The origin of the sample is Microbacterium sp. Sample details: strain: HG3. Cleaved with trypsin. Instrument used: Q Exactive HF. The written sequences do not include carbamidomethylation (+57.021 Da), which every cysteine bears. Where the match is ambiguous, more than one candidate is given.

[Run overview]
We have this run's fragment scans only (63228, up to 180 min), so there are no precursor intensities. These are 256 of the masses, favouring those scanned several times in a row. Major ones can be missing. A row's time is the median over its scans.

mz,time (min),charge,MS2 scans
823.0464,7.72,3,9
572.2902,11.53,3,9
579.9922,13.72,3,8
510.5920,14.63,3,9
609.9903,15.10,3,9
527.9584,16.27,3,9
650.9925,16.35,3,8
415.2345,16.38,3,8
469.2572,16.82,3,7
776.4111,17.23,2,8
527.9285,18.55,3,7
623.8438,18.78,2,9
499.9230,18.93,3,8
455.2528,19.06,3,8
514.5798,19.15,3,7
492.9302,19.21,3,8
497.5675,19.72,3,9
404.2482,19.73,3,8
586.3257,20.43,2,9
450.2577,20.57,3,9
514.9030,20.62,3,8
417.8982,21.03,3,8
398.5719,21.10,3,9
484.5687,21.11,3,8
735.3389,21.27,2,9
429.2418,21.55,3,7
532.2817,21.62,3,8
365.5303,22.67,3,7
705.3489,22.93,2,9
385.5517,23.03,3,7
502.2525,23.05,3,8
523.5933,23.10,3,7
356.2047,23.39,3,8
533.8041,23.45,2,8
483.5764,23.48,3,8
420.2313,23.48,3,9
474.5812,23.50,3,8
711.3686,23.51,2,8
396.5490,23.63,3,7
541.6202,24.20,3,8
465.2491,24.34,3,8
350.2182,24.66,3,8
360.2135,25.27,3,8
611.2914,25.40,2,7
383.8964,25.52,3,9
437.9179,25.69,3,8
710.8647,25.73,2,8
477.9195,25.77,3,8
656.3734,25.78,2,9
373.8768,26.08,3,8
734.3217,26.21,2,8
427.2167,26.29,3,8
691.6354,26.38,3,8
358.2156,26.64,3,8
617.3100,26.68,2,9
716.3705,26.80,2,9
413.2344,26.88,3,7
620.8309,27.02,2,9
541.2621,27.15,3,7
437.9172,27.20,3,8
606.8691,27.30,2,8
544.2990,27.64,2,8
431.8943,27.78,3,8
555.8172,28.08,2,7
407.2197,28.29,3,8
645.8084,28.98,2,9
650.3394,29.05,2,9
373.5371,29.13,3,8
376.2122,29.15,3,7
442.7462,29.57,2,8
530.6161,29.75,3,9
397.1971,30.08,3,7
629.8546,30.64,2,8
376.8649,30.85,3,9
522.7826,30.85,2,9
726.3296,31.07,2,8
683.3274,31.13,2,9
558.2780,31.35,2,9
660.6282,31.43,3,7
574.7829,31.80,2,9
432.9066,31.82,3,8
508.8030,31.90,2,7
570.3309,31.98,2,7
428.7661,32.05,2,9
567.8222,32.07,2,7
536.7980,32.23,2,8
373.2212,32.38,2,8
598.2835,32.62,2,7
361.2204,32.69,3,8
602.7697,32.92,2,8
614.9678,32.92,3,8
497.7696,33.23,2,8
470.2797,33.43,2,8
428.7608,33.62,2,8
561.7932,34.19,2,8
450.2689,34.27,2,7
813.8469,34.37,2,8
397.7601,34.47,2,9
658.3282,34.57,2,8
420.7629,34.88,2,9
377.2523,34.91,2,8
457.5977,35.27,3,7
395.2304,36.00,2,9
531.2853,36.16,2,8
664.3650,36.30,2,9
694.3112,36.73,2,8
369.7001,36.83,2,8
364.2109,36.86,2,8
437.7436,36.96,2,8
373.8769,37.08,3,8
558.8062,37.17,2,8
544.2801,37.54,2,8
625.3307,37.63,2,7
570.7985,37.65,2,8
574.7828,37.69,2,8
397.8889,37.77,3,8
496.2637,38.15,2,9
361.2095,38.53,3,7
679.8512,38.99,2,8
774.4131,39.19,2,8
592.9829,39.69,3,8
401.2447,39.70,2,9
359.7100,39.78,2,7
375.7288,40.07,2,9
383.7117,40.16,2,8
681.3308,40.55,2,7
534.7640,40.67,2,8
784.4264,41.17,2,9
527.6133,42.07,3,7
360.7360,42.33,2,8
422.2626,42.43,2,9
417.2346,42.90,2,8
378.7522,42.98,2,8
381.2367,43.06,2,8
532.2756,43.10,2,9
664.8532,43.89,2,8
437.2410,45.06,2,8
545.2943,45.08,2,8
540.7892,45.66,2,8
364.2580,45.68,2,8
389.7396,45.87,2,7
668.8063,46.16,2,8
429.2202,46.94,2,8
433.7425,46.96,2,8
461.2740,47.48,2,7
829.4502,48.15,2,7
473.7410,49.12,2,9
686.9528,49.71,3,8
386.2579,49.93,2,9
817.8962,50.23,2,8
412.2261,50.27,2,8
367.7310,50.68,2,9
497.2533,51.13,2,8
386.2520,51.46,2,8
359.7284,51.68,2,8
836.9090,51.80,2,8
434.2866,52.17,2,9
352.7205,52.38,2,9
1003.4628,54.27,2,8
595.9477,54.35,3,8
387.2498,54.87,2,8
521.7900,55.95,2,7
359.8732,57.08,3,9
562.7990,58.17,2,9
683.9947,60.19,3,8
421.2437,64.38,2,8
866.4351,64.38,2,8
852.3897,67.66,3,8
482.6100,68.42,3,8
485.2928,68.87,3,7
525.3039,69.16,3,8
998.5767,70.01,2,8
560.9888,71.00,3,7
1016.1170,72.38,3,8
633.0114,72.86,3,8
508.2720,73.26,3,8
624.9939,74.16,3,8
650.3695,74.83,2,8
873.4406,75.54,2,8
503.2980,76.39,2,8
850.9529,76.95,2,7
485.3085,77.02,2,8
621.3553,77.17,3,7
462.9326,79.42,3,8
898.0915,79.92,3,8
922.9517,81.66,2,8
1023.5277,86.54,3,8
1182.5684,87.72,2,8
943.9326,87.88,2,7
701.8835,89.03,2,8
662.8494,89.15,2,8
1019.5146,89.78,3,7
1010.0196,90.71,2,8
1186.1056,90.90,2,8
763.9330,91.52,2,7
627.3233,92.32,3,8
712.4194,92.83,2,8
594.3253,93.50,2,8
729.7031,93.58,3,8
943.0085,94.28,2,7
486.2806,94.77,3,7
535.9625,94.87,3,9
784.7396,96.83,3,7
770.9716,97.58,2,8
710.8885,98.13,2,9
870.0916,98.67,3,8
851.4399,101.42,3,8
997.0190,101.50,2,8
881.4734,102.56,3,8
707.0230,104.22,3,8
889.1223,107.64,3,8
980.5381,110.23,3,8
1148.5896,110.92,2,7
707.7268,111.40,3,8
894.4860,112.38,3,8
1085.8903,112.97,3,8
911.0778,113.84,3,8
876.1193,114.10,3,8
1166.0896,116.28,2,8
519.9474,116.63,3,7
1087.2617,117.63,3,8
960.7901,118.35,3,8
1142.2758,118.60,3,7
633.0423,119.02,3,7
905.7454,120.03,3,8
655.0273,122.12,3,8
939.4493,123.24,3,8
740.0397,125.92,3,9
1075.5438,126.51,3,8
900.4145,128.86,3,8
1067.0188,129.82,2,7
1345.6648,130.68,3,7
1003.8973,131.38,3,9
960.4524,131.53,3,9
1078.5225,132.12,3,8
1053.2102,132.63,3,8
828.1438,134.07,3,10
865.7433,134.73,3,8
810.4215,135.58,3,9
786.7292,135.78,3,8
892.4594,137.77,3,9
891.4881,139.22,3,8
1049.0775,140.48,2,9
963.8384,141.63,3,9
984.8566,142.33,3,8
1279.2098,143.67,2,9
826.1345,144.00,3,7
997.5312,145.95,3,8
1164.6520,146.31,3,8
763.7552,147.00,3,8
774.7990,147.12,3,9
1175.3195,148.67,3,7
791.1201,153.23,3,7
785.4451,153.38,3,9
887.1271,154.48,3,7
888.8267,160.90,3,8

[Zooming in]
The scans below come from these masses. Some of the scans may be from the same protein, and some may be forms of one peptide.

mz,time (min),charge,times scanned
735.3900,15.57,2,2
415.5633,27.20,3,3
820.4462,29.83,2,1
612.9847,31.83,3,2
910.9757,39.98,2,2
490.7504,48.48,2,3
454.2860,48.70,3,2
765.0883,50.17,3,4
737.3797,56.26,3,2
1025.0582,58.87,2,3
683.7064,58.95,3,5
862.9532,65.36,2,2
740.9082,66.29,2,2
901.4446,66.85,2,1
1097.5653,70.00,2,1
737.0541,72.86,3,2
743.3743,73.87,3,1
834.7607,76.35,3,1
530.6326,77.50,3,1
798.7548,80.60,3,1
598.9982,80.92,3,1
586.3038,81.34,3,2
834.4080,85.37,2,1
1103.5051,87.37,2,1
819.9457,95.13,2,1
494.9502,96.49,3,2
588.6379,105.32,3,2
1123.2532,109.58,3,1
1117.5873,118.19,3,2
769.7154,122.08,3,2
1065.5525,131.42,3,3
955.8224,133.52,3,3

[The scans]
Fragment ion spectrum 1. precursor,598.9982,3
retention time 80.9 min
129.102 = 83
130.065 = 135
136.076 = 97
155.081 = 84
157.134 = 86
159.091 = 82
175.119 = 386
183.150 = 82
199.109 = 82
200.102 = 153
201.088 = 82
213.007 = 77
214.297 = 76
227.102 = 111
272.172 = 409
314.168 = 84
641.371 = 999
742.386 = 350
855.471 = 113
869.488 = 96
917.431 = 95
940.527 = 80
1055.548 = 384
Suggested sequence: RNDIGSVLAEVPGLGAAR
How sure: fairly confident, 90%
From: UvrABC system protein C (uvrC, A0A4Y4B2Y4, Microbacterium maritypicum)
Assigned peaks:
m/z 175.119: y1
m/z 641.371: y7
m/z 869.488: y9
m/z 940.527: y10
m/z 742.386: b7
m/z 855.471: b8
m/z 1055.548: b10
m/z 155.081: int. PG
m/z 200.102: int. GAA
m/z 201.088: int. AE

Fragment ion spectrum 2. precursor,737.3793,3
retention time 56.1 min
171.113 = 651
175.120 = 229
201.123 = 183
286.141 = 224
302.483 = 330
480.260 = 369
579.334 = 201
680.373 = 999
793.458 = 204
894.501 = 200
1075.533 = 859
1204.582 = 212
Suggested sequence: VAPTGNVETTQAM[Oxidation]TLTVYAAR
How sure: fairly confident, 90%
Assigned peaks:
m/z 175.120: y1
m/z 480.260: y4
m/z 579.334: y5
m/z 680.373: y6
m/z 793.458: y7
m/z 894.501: y8
m/z 171.113: b2
m/z 201.123: int. TV

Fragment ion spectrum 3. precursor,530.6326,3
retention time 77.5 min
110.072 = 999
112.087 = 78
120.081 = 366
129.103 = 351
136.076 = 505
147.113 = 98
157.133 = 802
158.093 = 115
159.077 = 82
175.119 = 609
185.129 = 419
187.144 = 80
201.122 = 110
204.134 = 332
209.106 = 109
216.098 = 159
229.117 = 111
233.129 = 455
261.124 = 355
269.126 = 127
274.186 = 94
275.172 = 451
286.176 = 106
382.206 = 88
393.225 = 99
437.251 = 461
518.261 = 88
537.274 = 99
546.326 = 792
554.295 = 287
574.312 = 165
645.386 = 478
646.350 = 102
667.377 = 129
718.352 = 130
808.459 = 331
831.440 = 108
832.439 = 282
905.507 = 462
Suggested sequence: ALTNATLPYVSAIAGK
How sure: confident, 99%
From: Alanine dehydrogenase (ald, A0AAJ5V9D9, Microbacterium maritypicum)
Assigned peaks:
m/z 147.113: y1
m/z 204.134: y2
m/z 275.172: y3
m/z 546.326: y6
m/z 808.459: y8
m/z 905.507: y9
m/z 185.129: b2
m/z 286.176: b3
m/z 129.103: y1-H2O
m/z 382.206: b4-H2O
m/z 554.295: b6-H2O
m/z 667.377: b7-H2O
m/z 157.133: a2
m/z 159.077: int. SA
m/z 216.098: int. TN
m/z 233.129: int. PY-CO
m/z 261.124: int. PY
m/z 518.261: int. PYVSA
m/z 136.076: imm(Y)
Apparently also in the isolation window: IDAFRDIIAHYVR (3+, m/z 530.29): y1 175.119, b2 229.117, y2 274.186, y3 437.251, y4 574.312, b6 718.352, b7 831.440

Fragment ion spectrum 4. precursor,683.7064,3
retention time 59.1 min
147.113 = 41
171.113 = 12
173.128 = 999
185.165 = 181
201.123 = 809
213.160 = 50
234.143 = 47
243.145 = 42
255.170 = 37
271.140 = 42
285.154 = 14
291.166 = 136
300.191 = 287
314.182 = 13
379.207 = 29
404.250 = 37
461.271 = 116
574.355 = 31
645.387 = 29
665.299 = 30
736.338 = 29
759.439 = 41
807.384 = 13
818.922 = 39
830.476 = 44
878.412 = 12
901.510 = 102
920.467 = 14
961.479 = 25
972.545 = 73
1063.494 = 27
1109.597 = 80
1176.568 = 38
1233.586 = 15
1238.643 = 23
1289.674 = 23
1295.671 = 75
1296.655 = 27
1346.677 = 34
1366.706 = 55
Suggested sequence: TVVIGGGVAGEHAAANALGLGSK
How sure: confident, 99%
From: Alanine dehydrogenase (ald, A0AAJ5V9D9, Microbacterium maritypicum)
Assigned peaks:
m/z 147.113: y1
m/z 234.143: y2
m/z 291.166: y3
m/z 404.250: y4
m/z 461.271: y5
m/z 574.355: y6
m/z 645.387: y7
m/z 759.439: y8
m/z 830.476: y9
m/z 901.510: y10
m/z 972.545: y11
m/z 1109.597: y12
m/z 1238.643: y13
m/z 1295.671: y14
m/z 1366.706: y15
m/z 818.922: y19++
m/z 201.123: b2
m/z 300.191: b3
m/z 173.128: a2
m/z 171.113: int. IG
m/z 185.165: int. VI-CO
m/z 213.160: int. VI
m/z 271.140: int. GGGV
m/z 285.154: int. IGGG

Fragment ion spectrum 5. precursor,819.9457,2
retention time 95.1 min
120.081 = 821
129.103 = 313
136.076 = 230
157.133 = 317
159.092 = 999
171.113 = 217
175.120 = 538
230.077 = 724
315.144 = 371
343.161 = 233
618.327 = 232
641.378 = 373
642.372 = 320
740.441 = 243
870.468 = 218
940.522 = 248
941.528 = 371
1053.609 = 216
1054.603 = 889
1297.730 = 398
Relative to scan 1, this peptide measures about 156.10 Da lighter. The peaks in common include that scan's y1, y7 and y10.
Suggested sequence: NDIGSVLAEVPGLGAAR
How sure: fairly confident, 90%
From: UvrABC system protein C (uvrC, A0A4Y4B2Y4, Microbacterium maritypicum)
Assigned peaks:
m/z 175.120: y1
m/z 641.378: y7
m/z 740.441: y8
m/z 940.522: y10
m/z 1053.609: y11
m/z 230.077: b2
m/z 343.161: b3

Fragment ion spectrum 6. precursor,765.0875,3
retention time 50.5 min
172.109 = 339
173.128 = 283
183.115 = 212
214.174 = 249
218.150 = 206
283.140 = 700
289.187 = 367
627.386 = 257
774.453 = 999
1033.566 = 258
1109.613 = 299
Suggested sequence: KINTAVFPGQQGGPLM[Oxidation]HVIAAK
How sure: tentative, 60%
Competing matches: none of these [tentative, 40%]
From: Serine hydroxymethyltransferase (NMQ05_05625, A0ACD4B882, Microbacterium maritypicum), if the peptide is right
Assigned peaks:
m/z 218.150: y2
m/z 289.187: y3
m/z 1109.613: y11
m/z 627.386: b6
m/z 774.453: b7
m/z 283.140: int. PGQ

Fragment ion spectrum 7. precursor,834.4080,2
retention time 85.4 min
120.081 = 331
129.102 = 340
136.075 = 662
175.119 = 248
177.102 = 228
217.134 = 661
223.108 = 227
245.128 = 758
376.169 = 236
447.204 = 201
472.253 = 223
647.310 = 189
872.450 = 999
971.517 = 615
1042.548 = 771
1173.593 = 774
Suggested sequence: SYPFMAVTLADEAPR
How sure: fairly confident, 90%
From: UvrABC system protein C (uvrC, A0A4Y4B2Y4, Microbacterium maritypicum)
Assigned peaks:
m/z 175.119: y1
m/z 472.253: y4
m/z 872.450: y8
m/z 971.517: y9
m/z 1042.548: y10
m/z 1173.593: y11
m/z 223.108: a2
m/z 217.134: int. PF-CO
m/z 245.128: int. PF
m/z 376.169: int. PFM
m/z 447.204: int. PFMA
m/z 120.081: imm(F)
m/z 136.075: imm(Y)

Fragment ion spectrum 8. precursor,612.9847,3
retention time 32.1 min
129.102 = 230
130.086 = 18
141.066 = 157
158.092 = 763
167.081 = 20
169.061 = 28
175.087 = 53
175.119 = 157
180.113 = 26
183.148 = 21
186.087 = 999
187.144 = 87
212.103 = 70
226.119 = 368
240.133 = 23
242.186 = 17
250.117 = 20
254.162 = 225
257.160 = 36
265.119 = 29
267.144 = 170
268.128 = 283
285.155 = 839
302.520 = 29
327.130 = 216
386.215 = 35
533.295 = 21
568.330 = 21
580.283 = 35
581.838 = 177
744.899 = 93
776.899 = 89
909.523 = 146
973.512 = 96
Suggested sequence: NAVPNDPRPPM[Oxidation]VTSGLR
How sure: fairly confident, 90%
From: Serine hydroxymethyltransferase (NMQ05_05625, A0ACD4B882, Microbacterium maritypicum)
Assigned peaks:
m/z 175.119: y1
m/z 973.512: y9
m/z 776.899: y14++
m/z 186.087: b2
m/z 285.155: b3
m/z 744.899: y14-CH4SO++
m/z 169.061: b2-NH3
m/z 267.144: b3-H2O
m/z 268.128: b3-NH3
m/z 158.092: a2
m/z 257.160: a3
m/z 212.103: int. PN
m/z 254.162: int. PR
m/z 327.130: int. PND
m/z 580.283: int. PNDPR

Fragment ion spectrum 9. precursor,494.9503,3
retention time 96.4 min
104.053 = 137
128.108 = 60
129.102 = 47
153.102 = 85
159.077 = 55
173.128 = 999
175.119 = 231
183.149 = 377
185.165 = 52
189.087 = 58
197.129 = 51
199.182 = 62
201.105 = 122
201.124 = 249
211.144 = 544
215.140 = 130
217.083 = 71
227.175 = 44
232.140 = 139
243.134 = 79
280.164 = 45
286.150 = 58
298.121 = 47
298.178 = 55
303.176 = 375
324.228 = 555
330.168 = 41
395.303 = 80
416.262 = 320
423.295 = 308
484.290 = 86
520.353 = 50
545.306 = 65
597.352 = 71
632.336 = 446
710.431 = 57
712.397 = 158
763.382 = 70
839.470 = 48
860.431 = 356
Suggested sequence: SLPLLVPMSEIAGR
How sure: confident, 99%
From: Alanine dehydrogenase (ald, A0AAJ5V9D9, Microbacterium maritypicum)
Assigned peaks:
m/z 175.119: y1
m/z 232.140: y2
m/z 303.176: y3
m/z 416.262: y4
m/z 545.306: y5
m/z 632.336: y6
m/z 763.382: y7
m/z 860.431: y8
m/z 201.124: b2
m/z 298.178: b3
m/z 286.150: y3-NH3
m/z 280.164: b3-H2O
m/z 173.128: a2
m/z 183.149: int. LP-CO
m/z 189.087: int. SE-CO
m/z 197.129: int. VP
m/z 199.182: int. LL-CO
m/z 211.144: int. LP
m/z 215.140: int. EI-CO
m/z 217.083: int. SE
m/z 227.175: int. LL
m/z 243.134: int. EI
m/z 324.228: int. LPL
m/z 330.168: int. SEI
m/z 423.295: int. PLLV
m/z 520.353: int. PLLVP
m/z 104.053: imm(M)

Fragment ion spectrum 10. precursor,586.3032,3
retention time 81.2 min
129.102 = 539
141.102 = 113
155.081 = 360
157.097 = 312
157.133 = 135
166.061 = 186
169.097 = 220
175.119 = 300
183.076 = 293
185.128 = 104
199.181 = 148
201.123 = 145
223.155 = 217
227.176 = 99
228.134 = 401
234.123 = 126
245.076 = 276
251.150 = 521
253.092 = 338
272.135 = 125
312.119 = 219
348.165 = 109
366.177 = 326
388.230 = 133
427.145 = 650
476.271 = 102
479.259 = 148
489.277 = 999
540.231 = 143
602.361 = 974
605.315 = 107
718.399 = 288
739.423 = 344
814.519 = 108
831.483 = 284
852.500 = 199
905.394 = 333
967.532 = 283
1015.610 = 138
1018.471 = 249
Suggested sequence: [Gln->pyro-Glu]-QAEDLLHDIHITVNR
How sure: confident, 99%
From: Serine hydroxymethyltransferase (NMQ05_05625, A0ACD4B882, Microbacterium maritypicum)
Assigned peaks:
m/z 175.119: y1
m/z 388.230: y3
m/z 489.277: y4
m/z 602.361: y5
m/z 739.423: y6
m/z 852.500: y7
m/z 967.532: y8
m/z 183.076: b2
m/z 312.119: b3
m/z 427.145: b4
m/z 540.231: b5
m/z 905.394: b8
m/z 1018.471: b9
m/z 272.135: y2-NH3
m/z 155.081: a2
m/z 199.181: int. LL-CO
m/z 201.123: int. TV
m/z 223.155: int. LH-CO
m/z 227.176: int. LL
m/z 245.076: int. ED
m/z 251.150: int. LH
m/z 253.092: int. HD
m/z 366.177: int. LHD
m/z 479.259: int. DLLH

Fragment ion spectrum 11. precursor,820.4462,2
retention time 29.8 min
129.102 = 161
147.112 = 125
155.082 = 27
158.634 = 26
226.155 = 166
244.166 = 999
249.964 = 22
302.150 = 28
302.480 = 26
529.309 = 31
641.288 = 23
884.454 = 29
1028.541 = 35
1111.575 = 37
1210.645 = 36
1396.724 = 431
Suggested sequence: KGPFVQVSGQGPVDPK
How sure: fairly confident, 90%
From: RidA family protein (NMQ05_05565, A0ACD4B9K1, Microbacterium maritypicum)
Assigned peaks:
m/z 147.112: y1
m/z 244.166: y2
m/z 884.454: y9
m/z 1111.575: y11
m/z 1210.645: y12
m/z 529.309: b5
m/z 1028.541: b10
m/z 1396.724: b14
m/z 129.102: y1-H2O
m/z 226.155: y2-H2O
m/z 155.082: int. GP
m/z 302.150: int. GPF

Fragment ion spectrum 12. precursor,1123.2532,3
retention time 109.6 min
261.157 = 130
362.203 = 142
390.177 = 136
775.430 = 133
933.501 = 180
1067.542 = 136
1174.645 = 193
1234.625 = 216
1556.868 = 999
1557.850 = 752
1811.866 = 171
Suggested sequence: RQQTFLEM[Oxidation]IASENFVPVSVLQSQGSVLTNK isolated at M+1
How sure: tentative, 40%
Competing matches: RQQTFLEM[Oxidation]IASEN[Deamidated]FVPVSVLQSQGSVLTNK [doubtful, 20%]; none of these [tentative, 40%]
The extra dalton could be deamidation or an isotope peak.
From: Serine hydroxymethyltransferase (NMQ05_05625, A0ACD4B882, Microbacterium maritypicum), if the peptide is right
Assigned peaks (best match):
m/z 261.157: y2
m/z 362.203: y3
m/z 933.501: y9
m/z 1174.645: y11
m/z 1556.868: y15
m/z 1234.625: b10

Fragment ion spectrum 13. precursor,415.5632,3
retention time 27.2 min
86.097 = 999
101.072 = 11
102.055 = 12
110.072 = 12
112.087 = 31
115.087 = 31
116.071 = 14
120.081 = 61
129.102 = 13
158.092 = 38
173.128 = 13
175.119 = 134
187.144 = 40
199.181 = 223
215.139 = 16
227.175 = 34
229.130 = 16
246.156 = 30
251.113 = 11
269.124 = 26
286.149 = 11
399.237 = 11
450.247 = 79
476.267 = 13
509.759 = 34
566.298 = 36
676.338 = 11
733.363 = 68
Suggested sequence: LLERGPEGFAR
How sure: confident, 99%
Assigned peaks:
m/z 175.119: y1
m/z 246.156: y2
m/z 450.247: y4
m/z 676.338: y6
m/z 733.363: y7
m/z 509.759: y9++
m/z 566.298: y10++
m/z 227.175: b2
m/z 158.092: y1-NH3
m/z 229.130: y2-NH3
m/z 199.181: a2
m/z 286.149: int. ER
m/z 399.237: int. LER
m/z 86.097: imm(L/I)
m/z 102.055: imm(E)
m/z 112.087: imm(R-NH3)
m/z 120.081: imm(F)

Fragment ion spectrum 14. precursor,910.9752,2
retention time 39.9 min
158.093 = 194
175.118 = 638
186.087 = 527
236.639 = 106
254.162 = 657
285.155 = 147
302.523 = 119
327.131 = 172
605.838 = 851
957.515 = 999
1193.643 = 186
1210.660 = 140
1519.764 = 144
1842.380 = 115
Relative to scan 8, this peptide measures about 16.00 Da lighter. The peaks in common include scan 8's b2, b3 and y1. Shifted by that mass: scan 8's y9 to 957.515.
Suggested sequence: NAVPNDPRPPMVTSGLR
How sure: fairly confident, 90%
From: Serine hydroxymethyltransferase (NMQ05_05625, A0ACD4B882, Microbacterium maritypicum)
Assigned peaks:
m/z 175.118: y1
m/z 957.515: y9
m/z 1210.660: y11
m/z 605.838: y11++
m/z 186.087: b2
m/z 285.155: b3
m/z 1193.643: y11-NH3
m/z 1519.764: y14-NH3
m/z 158.093: a2
m/z 254.162: int. PR
m/z 327.131: int. PND

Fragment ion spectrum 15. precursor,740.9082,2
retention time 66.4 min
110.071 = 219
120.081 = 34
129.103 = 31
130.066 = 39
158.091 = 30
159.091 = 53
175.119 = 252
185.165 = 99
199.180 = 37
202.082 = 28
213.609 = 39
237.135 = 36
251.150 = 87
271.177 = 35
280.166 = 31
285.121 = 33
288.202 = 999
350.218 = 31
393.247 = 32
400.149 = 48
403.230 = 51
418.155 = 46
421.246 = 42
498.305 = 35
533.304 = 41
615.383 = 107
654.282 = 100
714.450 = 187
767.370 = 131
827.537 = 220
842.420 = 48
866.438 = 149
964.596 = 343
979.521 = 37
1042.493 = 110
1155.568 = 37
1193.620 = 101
Suggested sequence: SGGTDVHLVLVDLR
How sure: confident, 99%
From: Serine hydroxymethyltransferase (NMQ05_05625, A0ACD4B882, Microbacterium maritypicum)
Assigned peaks:
m/z 175.119: y1
m/z 288.202: y2
m/z 403.230: y3
m/z 615.383: y5
m/z 714.450: y6
m/z 827.537: y7
m/z 964.596: y8
m/z 202.082: b3
m/z 418.155: b5
m/z 654.282: b7
m/z 767.370: b8
m/z 866.438: b9
m/z 979.521: b10
m/z 1193.620: b12
m/z 158.091: y1-NH3
m/z 271.177: y2-NH3
m/z 285.121: b4-H2O
m/z 400.149: b5-H2O
m/z 237.135: int. VH
m/z 251.150: int. HL
m/z 350.218: int. VHL
m/z 110.071: imm(H)

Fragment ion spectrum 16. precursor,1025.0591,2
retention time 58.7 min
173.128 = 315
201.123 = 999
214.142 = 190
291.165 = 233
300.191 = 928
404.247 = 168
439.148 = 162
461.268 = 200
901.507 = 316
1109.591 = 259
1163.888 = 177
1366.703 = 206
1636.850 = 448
The same neutral mass as scan 4, in a different charge state and at about the same time. Recurring here: that scan's b2, b3, y3, y4, y5, y10, y12 and y15.
Suggested sequence: TVVIGGGVAGEHAAANALGLGSK
How sure: fairly confident, 90%
From: Alanine dehydrogenase (ald, A0AAJ5V9D9, Microbacterium maritypicum)
Assigned peaks:
m/z 291.165: y3
m/z 404.247: y4
m/z 461.268: y5
m/z 901.507: y10
m/z 1109.591: y12
m/z 1366.703: y15
m/z 1636.850: y19
m/z 201.123: b2
m/z 300.191: b3
m/z 173.128: a2

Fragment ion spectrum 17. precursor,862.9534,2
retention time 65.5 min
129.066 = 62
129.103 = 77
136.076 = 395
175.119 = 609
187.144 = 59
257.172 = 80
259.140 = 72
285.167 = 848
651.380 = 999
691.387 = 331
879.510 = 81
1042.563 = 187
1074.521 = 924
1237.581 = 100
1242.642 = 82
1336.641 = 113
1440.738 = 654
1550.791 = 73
Suggested sequence: AGRPTAEYLDYVLTR
How sure: confident, 99%
From: Protein translocase subunit SecY (secY, A0A4Y3QFW6, Microbacterium testaceum)
Assigned peaks:
m/z 175.119: y1
m/z 651.380: y5
m/z 879.510: y7
m/z 1042.563: y8
m/z 1242.642: y10
m/z 1440.738: y12
m/z 129.066: b2
m/z 285.167: b3
m/z 1074.521: b10
m/z 1237.581: b11
m/z 1336.641: b12
m/z 1550.791: b14
m/z 259.140: y2-NH3
m/z 257.172: a3
m/z 136.076: imm(Y)

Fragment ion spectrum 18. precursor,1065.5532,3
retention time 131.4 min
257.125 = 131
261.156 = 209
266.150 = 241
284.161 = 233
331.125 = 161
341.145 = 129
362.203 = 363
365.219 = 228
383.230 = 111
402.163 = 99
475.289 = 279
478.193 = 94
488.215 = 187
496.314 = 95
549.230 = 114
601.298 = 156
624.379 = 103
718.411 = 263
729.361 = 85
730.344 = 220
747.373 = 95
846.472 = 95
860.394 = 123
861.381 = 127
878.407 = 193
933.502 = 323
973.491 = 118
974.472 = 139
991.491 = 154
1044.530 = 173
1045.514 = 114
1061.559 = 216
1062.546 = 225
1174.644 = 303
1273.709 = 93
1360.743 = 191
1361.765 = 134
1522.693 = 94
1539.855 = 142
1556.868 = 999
Suggested sequence: QQTFLEMIASENFVPVSVLQSQGSVLTNK
How sure: confident, 99%
From: Serine hydroxymethyltransferase (NMQ05_05625, A0ACD4B882, Microbacterium maritypicum)
Assigned peaks:
m/z 261.156: y2
m/z 362.203: y3
m/z 475.289: y4
m/z 718.411: y7
m/z 846.472: y8
m/z 933.502: y9
m/z 1061.559: y10
m/z 1174.644: y11
m/z 1273.709: y12
m/z 1360.743: y13
m/z 1556.868: y15
m/z 257.125: b2
m/z 747.373: b6
m/z 878.407: b7
m/z 991.491: b8
m/z 1539.855: y15-NH3
m/z 341.145: b3-NH3
m/z 488.215: b4-NH3
m/z 601.298: b5-NH3
m/z 729.361: b6-H2O
m/z 730.344: b6-NH3
m/z 860.394: b7-H2O
m/z 861.381: b7-NH3
m/z 973.491: b8-H2O
m/z 974.472: b8-NH3
m/z 1044.530: b9-H2O
m/z 1045.514: b9-NH3
m/z 1522.693: b13-NH3
m/z 266.150: int. PVS-H2O
m/z 284.161: int. PVS
m/z 331.125: int. SEN
m/z 383.230: int. VPVS
m/z 402.163: int. ASEN
m/z 478.193: int. SENF
m/z 496.314: int. PVSVL

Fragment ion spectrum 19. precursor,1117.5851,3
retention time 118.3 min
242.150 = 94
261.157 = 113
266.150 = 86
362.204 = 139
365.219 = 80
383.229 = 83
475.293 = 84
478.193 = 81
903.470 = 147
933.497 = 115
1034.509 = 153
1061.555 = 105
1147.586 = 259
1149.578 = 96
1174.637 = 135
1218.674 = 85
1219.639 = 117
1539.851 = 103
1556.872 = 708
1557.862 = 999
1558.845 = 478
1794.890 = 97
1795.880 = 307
Relative to scan 18, the neutral mass is about 156.10 Da heavier. Shared peaks include scan 18's y2, y3, y4, y9, y10, y11 and y15. Shifted by that mass: scan 18's b6 to 903.470 (b7 here), b7 to 1034.509 (b8 here), b8 to 1147.586 (b9 here).
Suggested sequence: RQQTFLEMIASENFVPVSVLQSQGSVLTNK
How sure: fairly confident, 90%
From: Serine hydroxymethyltransferase (NMQ05_05625, A0ACD4B882, Microbacterium maritypicum)
Assigned peaks:
m/z 261.157: y2
m/z 362.204: y3
m/z 475.293: y4
m/z 933.497: y9
m/z 1061.555: y10
m/z 1174.637: y11
m/z 1556.872: y15
m/z 903.470: b7
m/z 1034.509: b8
m/z 1147.586: b9
m/z 1794.890: b15
m/z 1539.851: y15-NH3
m/z 242.150: int. LQ
m/z 383.229: int. VPVS
m/z 478.193: int. SENF
m/z 1557.862: y15 iso1

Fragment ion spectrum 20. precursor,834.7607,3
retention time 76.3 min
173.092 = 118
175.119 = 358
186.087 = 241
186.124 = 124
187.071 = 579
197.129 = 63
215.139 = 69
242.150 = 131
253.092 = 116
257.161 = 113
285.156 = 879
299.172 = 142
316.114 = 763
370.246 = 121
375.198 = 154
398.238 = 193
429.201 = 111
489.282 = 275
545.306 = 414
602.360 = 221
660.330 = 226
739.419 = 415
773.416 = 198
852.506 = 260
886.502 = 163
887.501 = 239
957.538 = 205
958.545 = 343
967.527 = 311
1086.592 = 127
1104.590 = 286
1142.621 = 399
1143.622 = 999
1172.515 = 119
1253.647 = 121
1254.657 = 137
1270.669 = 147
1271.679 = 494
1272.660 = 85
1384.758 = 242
Relative to scan 10, this peptide measures about 745.37 Da heavier. Shared peaks include that scan's y1, y4, y5, y6, y7 and y8. Shifted by that mass: scan 10's b4 to 1172.515 (b11 here).
Suggested sequence: DAEIDGKQAEDLLHDIHITVNR
How sure: confident, 99%
From: Serine hydroxymethyltransferase (NMQ05_05625, A0ACD4B882, Microbacterium maritypicum)
Assigned peaks:
m/z 175.119: y1
m/z 489.282: y4
m/z 602.360: y5
m/z 739.419: y6
m/z 852.506: y7
m/z 967.527: y8
m/z 1104.590: y9
m/z 187.071: b2
m/z 316.114: b3
m/z 429.201: b4
m/z 1172.515: b11
m/z 1086.592: y9-H2O
Apparently also in the isolation window: VGQLQGQALLDGLAER (2+, m/z 834.46): b3 285.156, y3 375.198, b4 398.238, y5 545.306, y6 660.330, y7 773.416, y8 886.502, y9 957.538, y11 1142.621, y12 1270.669

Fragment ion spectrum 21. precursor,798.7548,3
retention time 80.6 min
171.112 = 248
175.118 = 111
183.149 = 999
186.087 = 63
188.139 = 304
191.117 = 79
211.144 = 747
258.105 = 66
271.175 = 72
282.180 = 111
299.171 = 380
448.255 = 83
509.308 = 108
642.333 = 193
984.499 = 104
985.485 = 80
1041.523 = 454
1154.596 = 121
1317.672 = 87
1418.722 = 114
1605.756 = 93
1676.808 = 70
Suggested sequence: LGQPLPIAGETYLGWGVGHSSVR
How sure: confident, 99%
Assigned peaks:
m/z 175.118: y1
m/z 448.255: y4
m/z 642.333: y6
m/z 984.499: y9
m/z 1041.523: y10
m/z 1154.596: y11
m/z 1317.672: y12
m/z 1418.722: y13
m/z 171.112: b2
m/z 299.171: b3
m/z 509.308: b5
m/z 271.175: a3
m/z 183.149: int. PL-CO
m/z 186.087: int. GQ
m/z 211.144: int. PL
m/z 282.180: int. PIA

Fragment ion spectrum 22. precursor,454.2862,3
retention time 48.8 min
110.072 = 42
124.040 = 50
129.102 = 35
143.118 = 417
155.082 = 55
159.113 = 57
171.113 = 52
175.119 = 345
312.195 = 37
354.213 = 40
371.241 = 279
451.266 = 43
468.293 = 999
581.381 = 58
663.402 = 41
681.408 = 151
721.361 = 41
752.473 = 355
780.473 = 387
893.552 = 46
Suggested sequence: GILRPGSVLPPVR
How sure: confident, 99%
Assigned peaks:
m/z 175.119: y1
m/z 371.241: y3
m/z 468.293: y4
m/z 581.381: y5
m/z 171.113: b2
m/z 681.408: b7
m/z 780.473: b8
m/z 893.552: b9
m/z 354.213: y3-NH3
m/z 451.266: y4-NH3
m/z 143.118: a2
m/z 155.082: int. PG

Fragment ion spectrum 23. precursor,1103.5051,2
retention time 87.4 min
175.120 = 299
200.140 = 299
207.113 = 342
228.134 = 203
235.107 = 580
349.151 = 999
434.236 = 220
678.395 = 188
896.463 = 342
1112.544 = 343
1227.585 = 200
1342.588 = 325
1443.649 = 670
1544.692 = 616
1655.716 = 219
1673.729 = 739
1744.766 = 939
Suggested sequence: SFNIAETTDDTDSMYQVLR
How sure: confident, 99%
From: UvrABC system protein C (uvrC, A0A4Y4B2Y4, Microbacterium maritypicum)
Assigned peaks:
m/z 175.120: y1
m/z 678.395: y5
m/z 896.463: y7
m/z 1112.544: y9
m/z 1227.585: y10
m/z 1342.588: y11
m/z 1443.649: y12
m/z 1544.692: y13
m/z 1673.729: y14
m/z 1744.766: y15
m/z 235.107: b2
m/z 349.151: b3
m/z 1655.716: y14-H2O
m/z 207.113: a2
m/z 200.140: int. NI-CO
m/z 228.134: int. NI

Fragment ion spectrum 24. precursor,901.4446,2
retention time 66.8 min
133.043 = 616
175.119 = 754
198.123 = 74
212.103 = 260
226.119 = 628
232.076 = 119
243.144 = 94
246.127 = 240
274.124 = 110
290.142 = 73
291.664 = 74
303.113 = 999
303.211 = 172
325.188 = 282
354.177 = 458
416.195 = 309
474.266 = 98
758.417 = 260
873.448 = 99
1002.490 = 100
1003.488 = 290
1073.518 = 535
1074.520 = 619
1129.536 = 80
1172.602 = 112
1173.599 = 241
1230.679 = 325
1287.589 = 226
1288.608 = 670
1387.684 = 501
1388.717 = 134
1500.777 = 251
Suggested sequence: AACIVDVAEDGQVAIDR
How sure: confident, 99%
Assigned peaks:
m/z 175.119: y1
m/z 290.142: y2
m/z 474.266: y4
m/z 758.417: y7
m/z 873.448: y8
m/z 1002.490: y9
m/z 1073.518: y10
m/z 1172.602: y11
m/z 303.113: b3
m/z 416.195: b4
m/z 133.043: imm(C(cam))
m/z 1074.520: y10 iso1

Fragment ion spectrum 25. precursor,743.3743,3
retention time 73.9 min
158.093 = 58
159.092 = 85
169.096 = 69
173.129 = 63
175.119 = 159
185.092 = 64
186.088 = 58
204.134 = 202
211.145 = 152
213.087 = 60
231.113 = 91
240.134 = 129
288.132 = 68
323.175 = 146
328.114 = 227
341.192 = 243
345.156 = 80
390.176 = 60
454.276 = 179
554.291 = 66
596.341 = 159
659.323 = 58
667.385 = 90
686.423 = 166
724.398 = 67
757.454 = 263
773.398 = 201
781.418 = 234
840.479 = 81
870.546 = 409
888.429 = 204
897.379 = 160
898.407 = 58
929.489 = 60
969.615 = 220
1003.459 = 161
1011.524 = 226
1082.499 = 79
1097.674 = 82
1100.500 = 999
Suggested sequence: LPAATAAAGGFTVPDDFGDLHGK
How sure: confident, 99%
Assigned peaks:
m/z 204.134: y2
m/z 341.192: y3
m/z 454.276: y4
m/z 773.398: y7
m/z 888.429: y8
m/z 1003.459: y9
m/z 1100.500: y10
m/z 211.145: b2
m/z 596.341: b7
m/z 667.385: b8
m/z 724.398: b9
m/z 781.418: b10
m/z 1082.499: y10-H2O
m/z 1011.524: b12-H2O
m/z 169.096: int. PA
m/z 185.092: int. PD-CO
m/z 186.088: int. AGG
m/z 213.087: int. PD
m/z 240.134: int. PAA
m/z 328.114: int. PDD

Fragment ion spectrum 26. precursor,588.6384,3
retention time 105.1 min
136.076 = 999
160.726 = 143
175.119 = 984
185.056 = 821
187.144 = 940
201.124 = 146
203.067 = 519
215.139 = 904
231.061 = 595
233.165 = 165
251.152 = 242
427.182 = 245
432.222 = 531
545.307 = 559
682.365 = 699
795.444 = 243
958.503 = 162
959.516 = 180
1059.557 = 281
Suggested sequence: DDLTLFTYLHLAADR
How sure: confident, 99%
From: Alanine dehydrogenase (ald, A0AAJ5V9D9, Microbacterium maritypicum)
Assigned peaks:
m/z 175.119: y1
m/z 432.222: y4
m/z 545.307: y5
m/z 682.365: y6
m/z 795.444: y7
m/z 958.503: y8
m/z 1059.557: y9
m/z 231.061: b2
m/z 427.182: b4-H2O
m/z 203.067: a2
m/z 187.144: int. LT-CO
m/z 215.139: int. LT
m/z 251.152: int. LH
m/z 136.076: imm(Y)

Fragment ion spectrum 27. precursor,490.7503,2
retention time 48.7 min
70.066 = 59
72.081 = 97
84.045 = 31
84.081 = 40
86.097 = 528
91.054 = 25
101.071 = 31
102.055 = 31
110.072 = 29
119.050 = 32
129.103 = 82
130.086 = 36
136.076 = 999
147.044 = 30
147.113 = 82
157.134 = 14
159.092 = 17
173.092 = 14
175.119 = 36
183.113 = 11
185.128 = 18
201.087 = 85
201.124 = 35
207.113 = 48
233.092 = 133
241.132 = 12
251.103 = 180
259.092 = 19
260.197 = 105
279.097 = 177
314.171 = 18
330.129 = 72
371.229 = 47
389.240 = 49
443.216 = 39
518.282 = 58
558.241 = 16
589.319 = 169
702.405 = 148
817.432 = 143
Suggested sequence: YDIAEELK
How sure: confident, 99%
From: Alanine dehydrogenase (ald, A0AAJ5V9D9, Microbacterium maritypicum)
Assigned peaks:
m/z 147.113: y1
m/z 260.197: y2
m/z 389.240: y3
m/z 518.282: y4
m/z 589.319: y5
m/z 702.405: y6
m/z 817.432: y7
m/z 279.097: b2
m/z 129.103: y1-H2O
m/z 130.086: y1-NH3
m/z 371.229: y3-H2O
m/z 251.103: a2
m/z 157.134: int. IA-CO
m/z 173.092: int. AE-CO
m/z 185.128: int. IA
m/z 201.087: int. AE
m/z 259.092: int. EE
m/z 314.171: int. IAE
m/z 330.129: int. AEE
m/z 443.216: int. IAEE
m/z 84.045: imm(E-H2O)
m/z 84.081: imm(K-NH3)
m/z 86.097: imm(L/I)
m/z 102.055: imm(E)
m/z 136.076: imm(Y)

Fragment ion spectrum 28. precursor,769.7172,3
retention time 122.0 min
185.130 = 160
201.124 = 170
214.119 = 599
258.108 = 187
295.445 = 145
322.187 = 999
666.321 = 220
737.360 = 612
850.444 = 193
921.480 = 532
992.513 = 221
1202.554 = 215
Suggested sequence: VNAPDTEAFAADLAALAQTDFR
How sure: fairly confident, 90%
Assigned peaks:
m/z 322.187: y2
m/z 666.321: y5
m/z 737.360: y6
m/z 850.444: y7
m/z 921.480: y8
m/z 992.513: y9
m/z 214.119: b2
m/z 185.130: int. LA
m/z 258.108: int. AAD

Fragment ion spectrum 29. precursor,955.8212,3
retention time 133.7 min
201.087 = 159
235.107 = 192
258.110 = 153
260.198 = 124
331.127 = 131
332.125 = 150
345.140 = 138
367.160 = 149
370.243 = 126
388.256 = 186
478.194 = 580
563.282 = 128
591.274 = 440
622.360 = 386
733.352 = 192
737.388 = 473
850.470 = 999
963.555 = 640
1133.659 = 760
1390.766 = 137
Suggested sequence: FSDQIAADVSQELAEQGLILDSFQIK
How sure: fairly confident, 90%
From: SPFH domain-containing protein (PWF71_03425, A0AAJ5VCI7, Microbacterium maritypicum)
Assigned peaks:
m/z 260.198: y2
m/z 388.256: y3
m/z 622.360: y5
m/z 737.388: y6
m/z 850.470: y7
m/z 963.555: y8
m/z 1133.659: y10
m/z 1390.766: y12
m/z 235.107: b2
m/z 478.194: b4
m/z 591.274: b5
m/z 733.352: b7
m/z 370.243: y3-H2O
m/z 332.125: b3-H2O
m/z 563.282: a5
m/z 201.087: int. AE
m/z 258.110: int. QE
m/z 331.127: int. SDQ
m/z 345.140: int. SQE

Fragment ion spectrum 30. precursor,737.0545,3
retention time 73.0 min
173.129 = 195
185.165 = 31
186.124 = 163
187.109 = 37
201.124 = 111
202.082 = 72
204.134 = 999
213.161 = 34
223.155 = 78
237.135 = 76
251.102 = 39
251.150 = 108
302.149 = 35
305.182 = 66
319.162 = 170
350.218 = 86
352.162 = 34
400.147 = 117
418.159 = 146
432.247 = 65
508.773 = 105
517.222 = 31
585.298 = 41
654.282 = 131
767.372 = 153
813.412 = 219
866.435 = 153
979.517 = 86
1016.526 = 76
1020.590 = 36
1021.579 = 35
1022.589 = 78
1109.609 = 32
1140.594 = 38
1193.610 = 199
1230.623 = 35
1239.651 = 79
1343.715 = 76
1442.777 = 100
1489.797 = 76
Compared with scan 15, the neutral mass is about 728.34 Da heavier. Shared peaks include that scan's b3, b5, b7, b8, b9, b10 and b12. Shifted by that mass: that scan's y2 to 1016.526 (y9 here), y5 to 1343.715 (y12 here), y6 to 1442.777 (y13 here).
Suggested sequence: SGGTDVHLVLVDLRDAEIDGK
How sure: confident, 99%
From: Serine hydroxymethyltransferase (NMQ05_05625, A0ACD4B882, Microbacterium maritypicum)
Assigned peaks:
m/z 204.134: y2
m/z 319.162: y3
m/z 432.247: y4
m/z 1016.526: y9
m/z 508.773: y9++
m/z 1230.623: y11
m/z 1343.715: y12
m/z 1442.777: y13
m/z 202.082: b3
m/z 418.159: b5
m/z 517.222: b6
m/z 654.282: b7
m/z 767.372: b8
m/z 866.435: b9
m/z 979.517: b10
m/z 1193.610: b12
m/z 186.124: y2-H2O
m/z 187.109: y2-NH3
m/z 400.147: b5-H2O
m/z 185.165: int. LV-CO
m/z 213.161: int. LV
m/z 223.155: int. HL-CO
m/z 237.135: int. VH
m/z 251.150: int. HL
m/z 350.218: int. VHL
m/z 352.162: int. DVH

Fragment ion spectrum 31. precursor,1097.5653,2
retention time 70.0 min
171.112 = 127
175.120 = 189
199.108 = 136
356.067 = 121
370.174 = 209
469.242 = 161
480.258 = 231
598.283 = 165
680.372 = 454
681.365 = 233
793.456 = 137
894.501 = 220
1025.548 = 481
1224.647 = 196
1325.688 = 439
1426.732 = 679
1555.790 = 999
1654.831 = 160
Compared with scan 2, this peptide measures about 16.00 Da lighter. The peaks in common include that scan's b2, y1, y4, y6, y7 and y8.
Suggested sequence: VAPTGNVETTQAMTLTVYAAR
How sure: confident, 99%
Assigned peaks:
m/z 175.120: y1
m/z 480.258: y4
m/z 680.372: y6
m/z 793.456: y7
m/z 894.501: y8
m/z 1025.548: y9
m/z 1224.647: y11
m/z 1325.688: y12
m/z 1426.732: y13
m/z 1555.790: y14
m/z 1654.831: y15
m/z 171.112: b2
m/z 199.108: int. PT
m/z 370.174: int. PTGN
m/z 469.242: int. PTGNV
m/z 598.283: int. PTGNVE

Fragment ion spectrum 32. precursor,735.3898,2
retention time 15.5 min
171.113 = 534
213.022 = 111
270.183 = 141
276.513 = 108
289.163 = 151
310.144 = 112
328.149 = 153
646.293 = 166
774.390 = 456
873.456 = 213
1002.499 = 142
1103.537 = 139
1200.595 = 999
Suggested sequence: IGVPTEVKNNENR
How sure: confident, 99%
From: Alanine dehydrogenase (ald, A0AAJ5V9D9, Microbacterium maritypicum)
Assigned peaks:
m/z 289.163: y2
m/z 646.293: y5
m/z 774.390: y6
m/z 873.456: y7
m/z 1002.499: y8
m/z 1103.537: y9
m/z 1200.595: y10
m/z 171.113: b2
m/z 270.183: b3
m/z 328.149: int. PTE

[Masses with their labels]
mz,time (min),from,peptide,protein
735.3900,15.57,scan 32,IGVPTEVKNNENR,ald
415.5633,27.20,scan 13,LLERGPEGFAR,-
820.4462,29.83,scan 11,KGPFVQVSGQGPVDPK,RidA family protein (A0ACD4B9K1)
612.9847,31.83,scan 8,NAVPNDPRPPM[Oxidation]VTSGLR,Serine hydroxymethyltransferase (A0ACD4B882)
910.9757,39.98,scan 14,NAVPNDPRPPMVTSGLR,Serine hydroxymethyltransferase (A0ACD4B882)
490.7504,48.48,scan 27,YDIAEELK,ald
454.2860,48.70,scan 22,GILRPGSVLPPVR,-
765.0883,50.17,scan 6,KINTAVFPGQQGGPLM[Oxidation]HVIAAK (uncertain),"Serine hydroxymethyltransferase (A0ACD4B882), if the peptide is right"
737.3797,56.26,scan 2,VAPTGNVETTQAM[Oxidation]TLTVYAAR,-
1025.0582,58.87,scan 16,TVVIGGGVAGEHAAANALGLGSK,ald
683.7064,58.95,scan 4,TVVIGGGVAGEHAAANALGLGSK,ald
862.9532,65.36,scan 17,AGRPTAEYLDYVLTR,secY
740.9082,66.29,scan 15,SGGTDVHLVLVDLR,Serine hydroxymethyltransferase (A0ACD4B882)
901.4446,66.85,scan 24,AACIVDVAEDGQVAIDR,-
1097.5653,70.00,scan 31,VAPTGNVETTQAMTLTVYAAR,-
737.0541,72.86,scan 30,SGGTDVHLVLVDLRDAEIDGK,Serine hydroxymethyltransferase (A0ACD4B882)
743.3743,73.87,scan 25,LPAATAAAGGFTVPDDFGDLHGK,-
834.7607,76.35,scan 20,DAEIDGKQAEDLLHDIHITVNR,Serine hydroxymethyltransferase (A0ACD4B882)
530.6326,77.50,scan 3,ALTNATLPYVSAIAGK,ald
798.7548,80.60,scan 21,LGQPLPIAGETYLGWGVGHSSVR,-
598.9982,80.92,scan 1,RNDIGSVLAEVPGLGAAR,uvrC
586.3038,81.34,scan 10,[Gln->pyro-Glu]-QAEDLLHDIHITVNR,Serine hydroxymethyltransferase (A0ACD4B882)
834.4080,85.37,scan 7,SYPFMAVTLADEAPR,uvrC
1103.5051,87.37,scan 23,SFNIAETTDDTDSMYQVLR,uvrC
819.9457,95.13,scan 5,NDIGSVLAEVPGLGAAR,uvrC
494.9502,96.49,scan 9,SLPLLVPMSEIAGR,ald
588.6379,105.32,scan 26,DDLTLFTYLHLAADR,ald
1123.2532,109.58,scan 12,RQQTFLEM[Oxidation]IASENFVPVSVLQSQGSVLTNK isolated at M+1 (only a guess),"Serine hydroxymethyltransferase (A0ACD4B882), if the peptide is right"
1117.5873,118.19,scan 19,RQQTFLEMIASENFVPVSVLQSQGSVLTNK,Serine hydroxymethyltransferase (A0ACD4B882)
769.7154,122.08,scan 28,VNAPDTEAFAADLAALAQTDFR,-
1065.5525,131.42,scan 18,QQTFLEMIASENFVPVSVLQSQGSVLTNK,Serine hydroxymethyltransferase (A0ACD4B882)
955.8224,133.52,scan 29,FSDQIAADVSQELAEQGLILDSFQIK,SPFH domain-containing protein (A0AAJ5VCI7)

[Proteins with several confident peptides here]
- Scans 1, 5, 7 and 23: 4 peptides of UvrABC system protein C (uvrC, A0A4Y4B2Y4, Microbacterium maritypicum). These scans cover residues 102-116, 434-452 and 574-591 of its 634 residues.
- Scans 3, 4, 9, 16, 26, 27 and 32: 6 peptides of Alanine dehydrogenase (ald, A0AAJ5V9D9, Microbacterium maritypicum). These scans cover residues 3-15, 87-101, 126-139, 171-193, 223-230 and 312-327 of its 364 residues.
- Scans 8, 10, 14, 15, 18, 19, 20 and 30: 7 peptides of Serine hydroxymethyltransferase (NMQ05_05625, A0ACD4B882, Microbacterium maritypicum). These scans cover residues 27-56 and 317-369 of its 424 residues. Scans 6 and 12 may belong here too.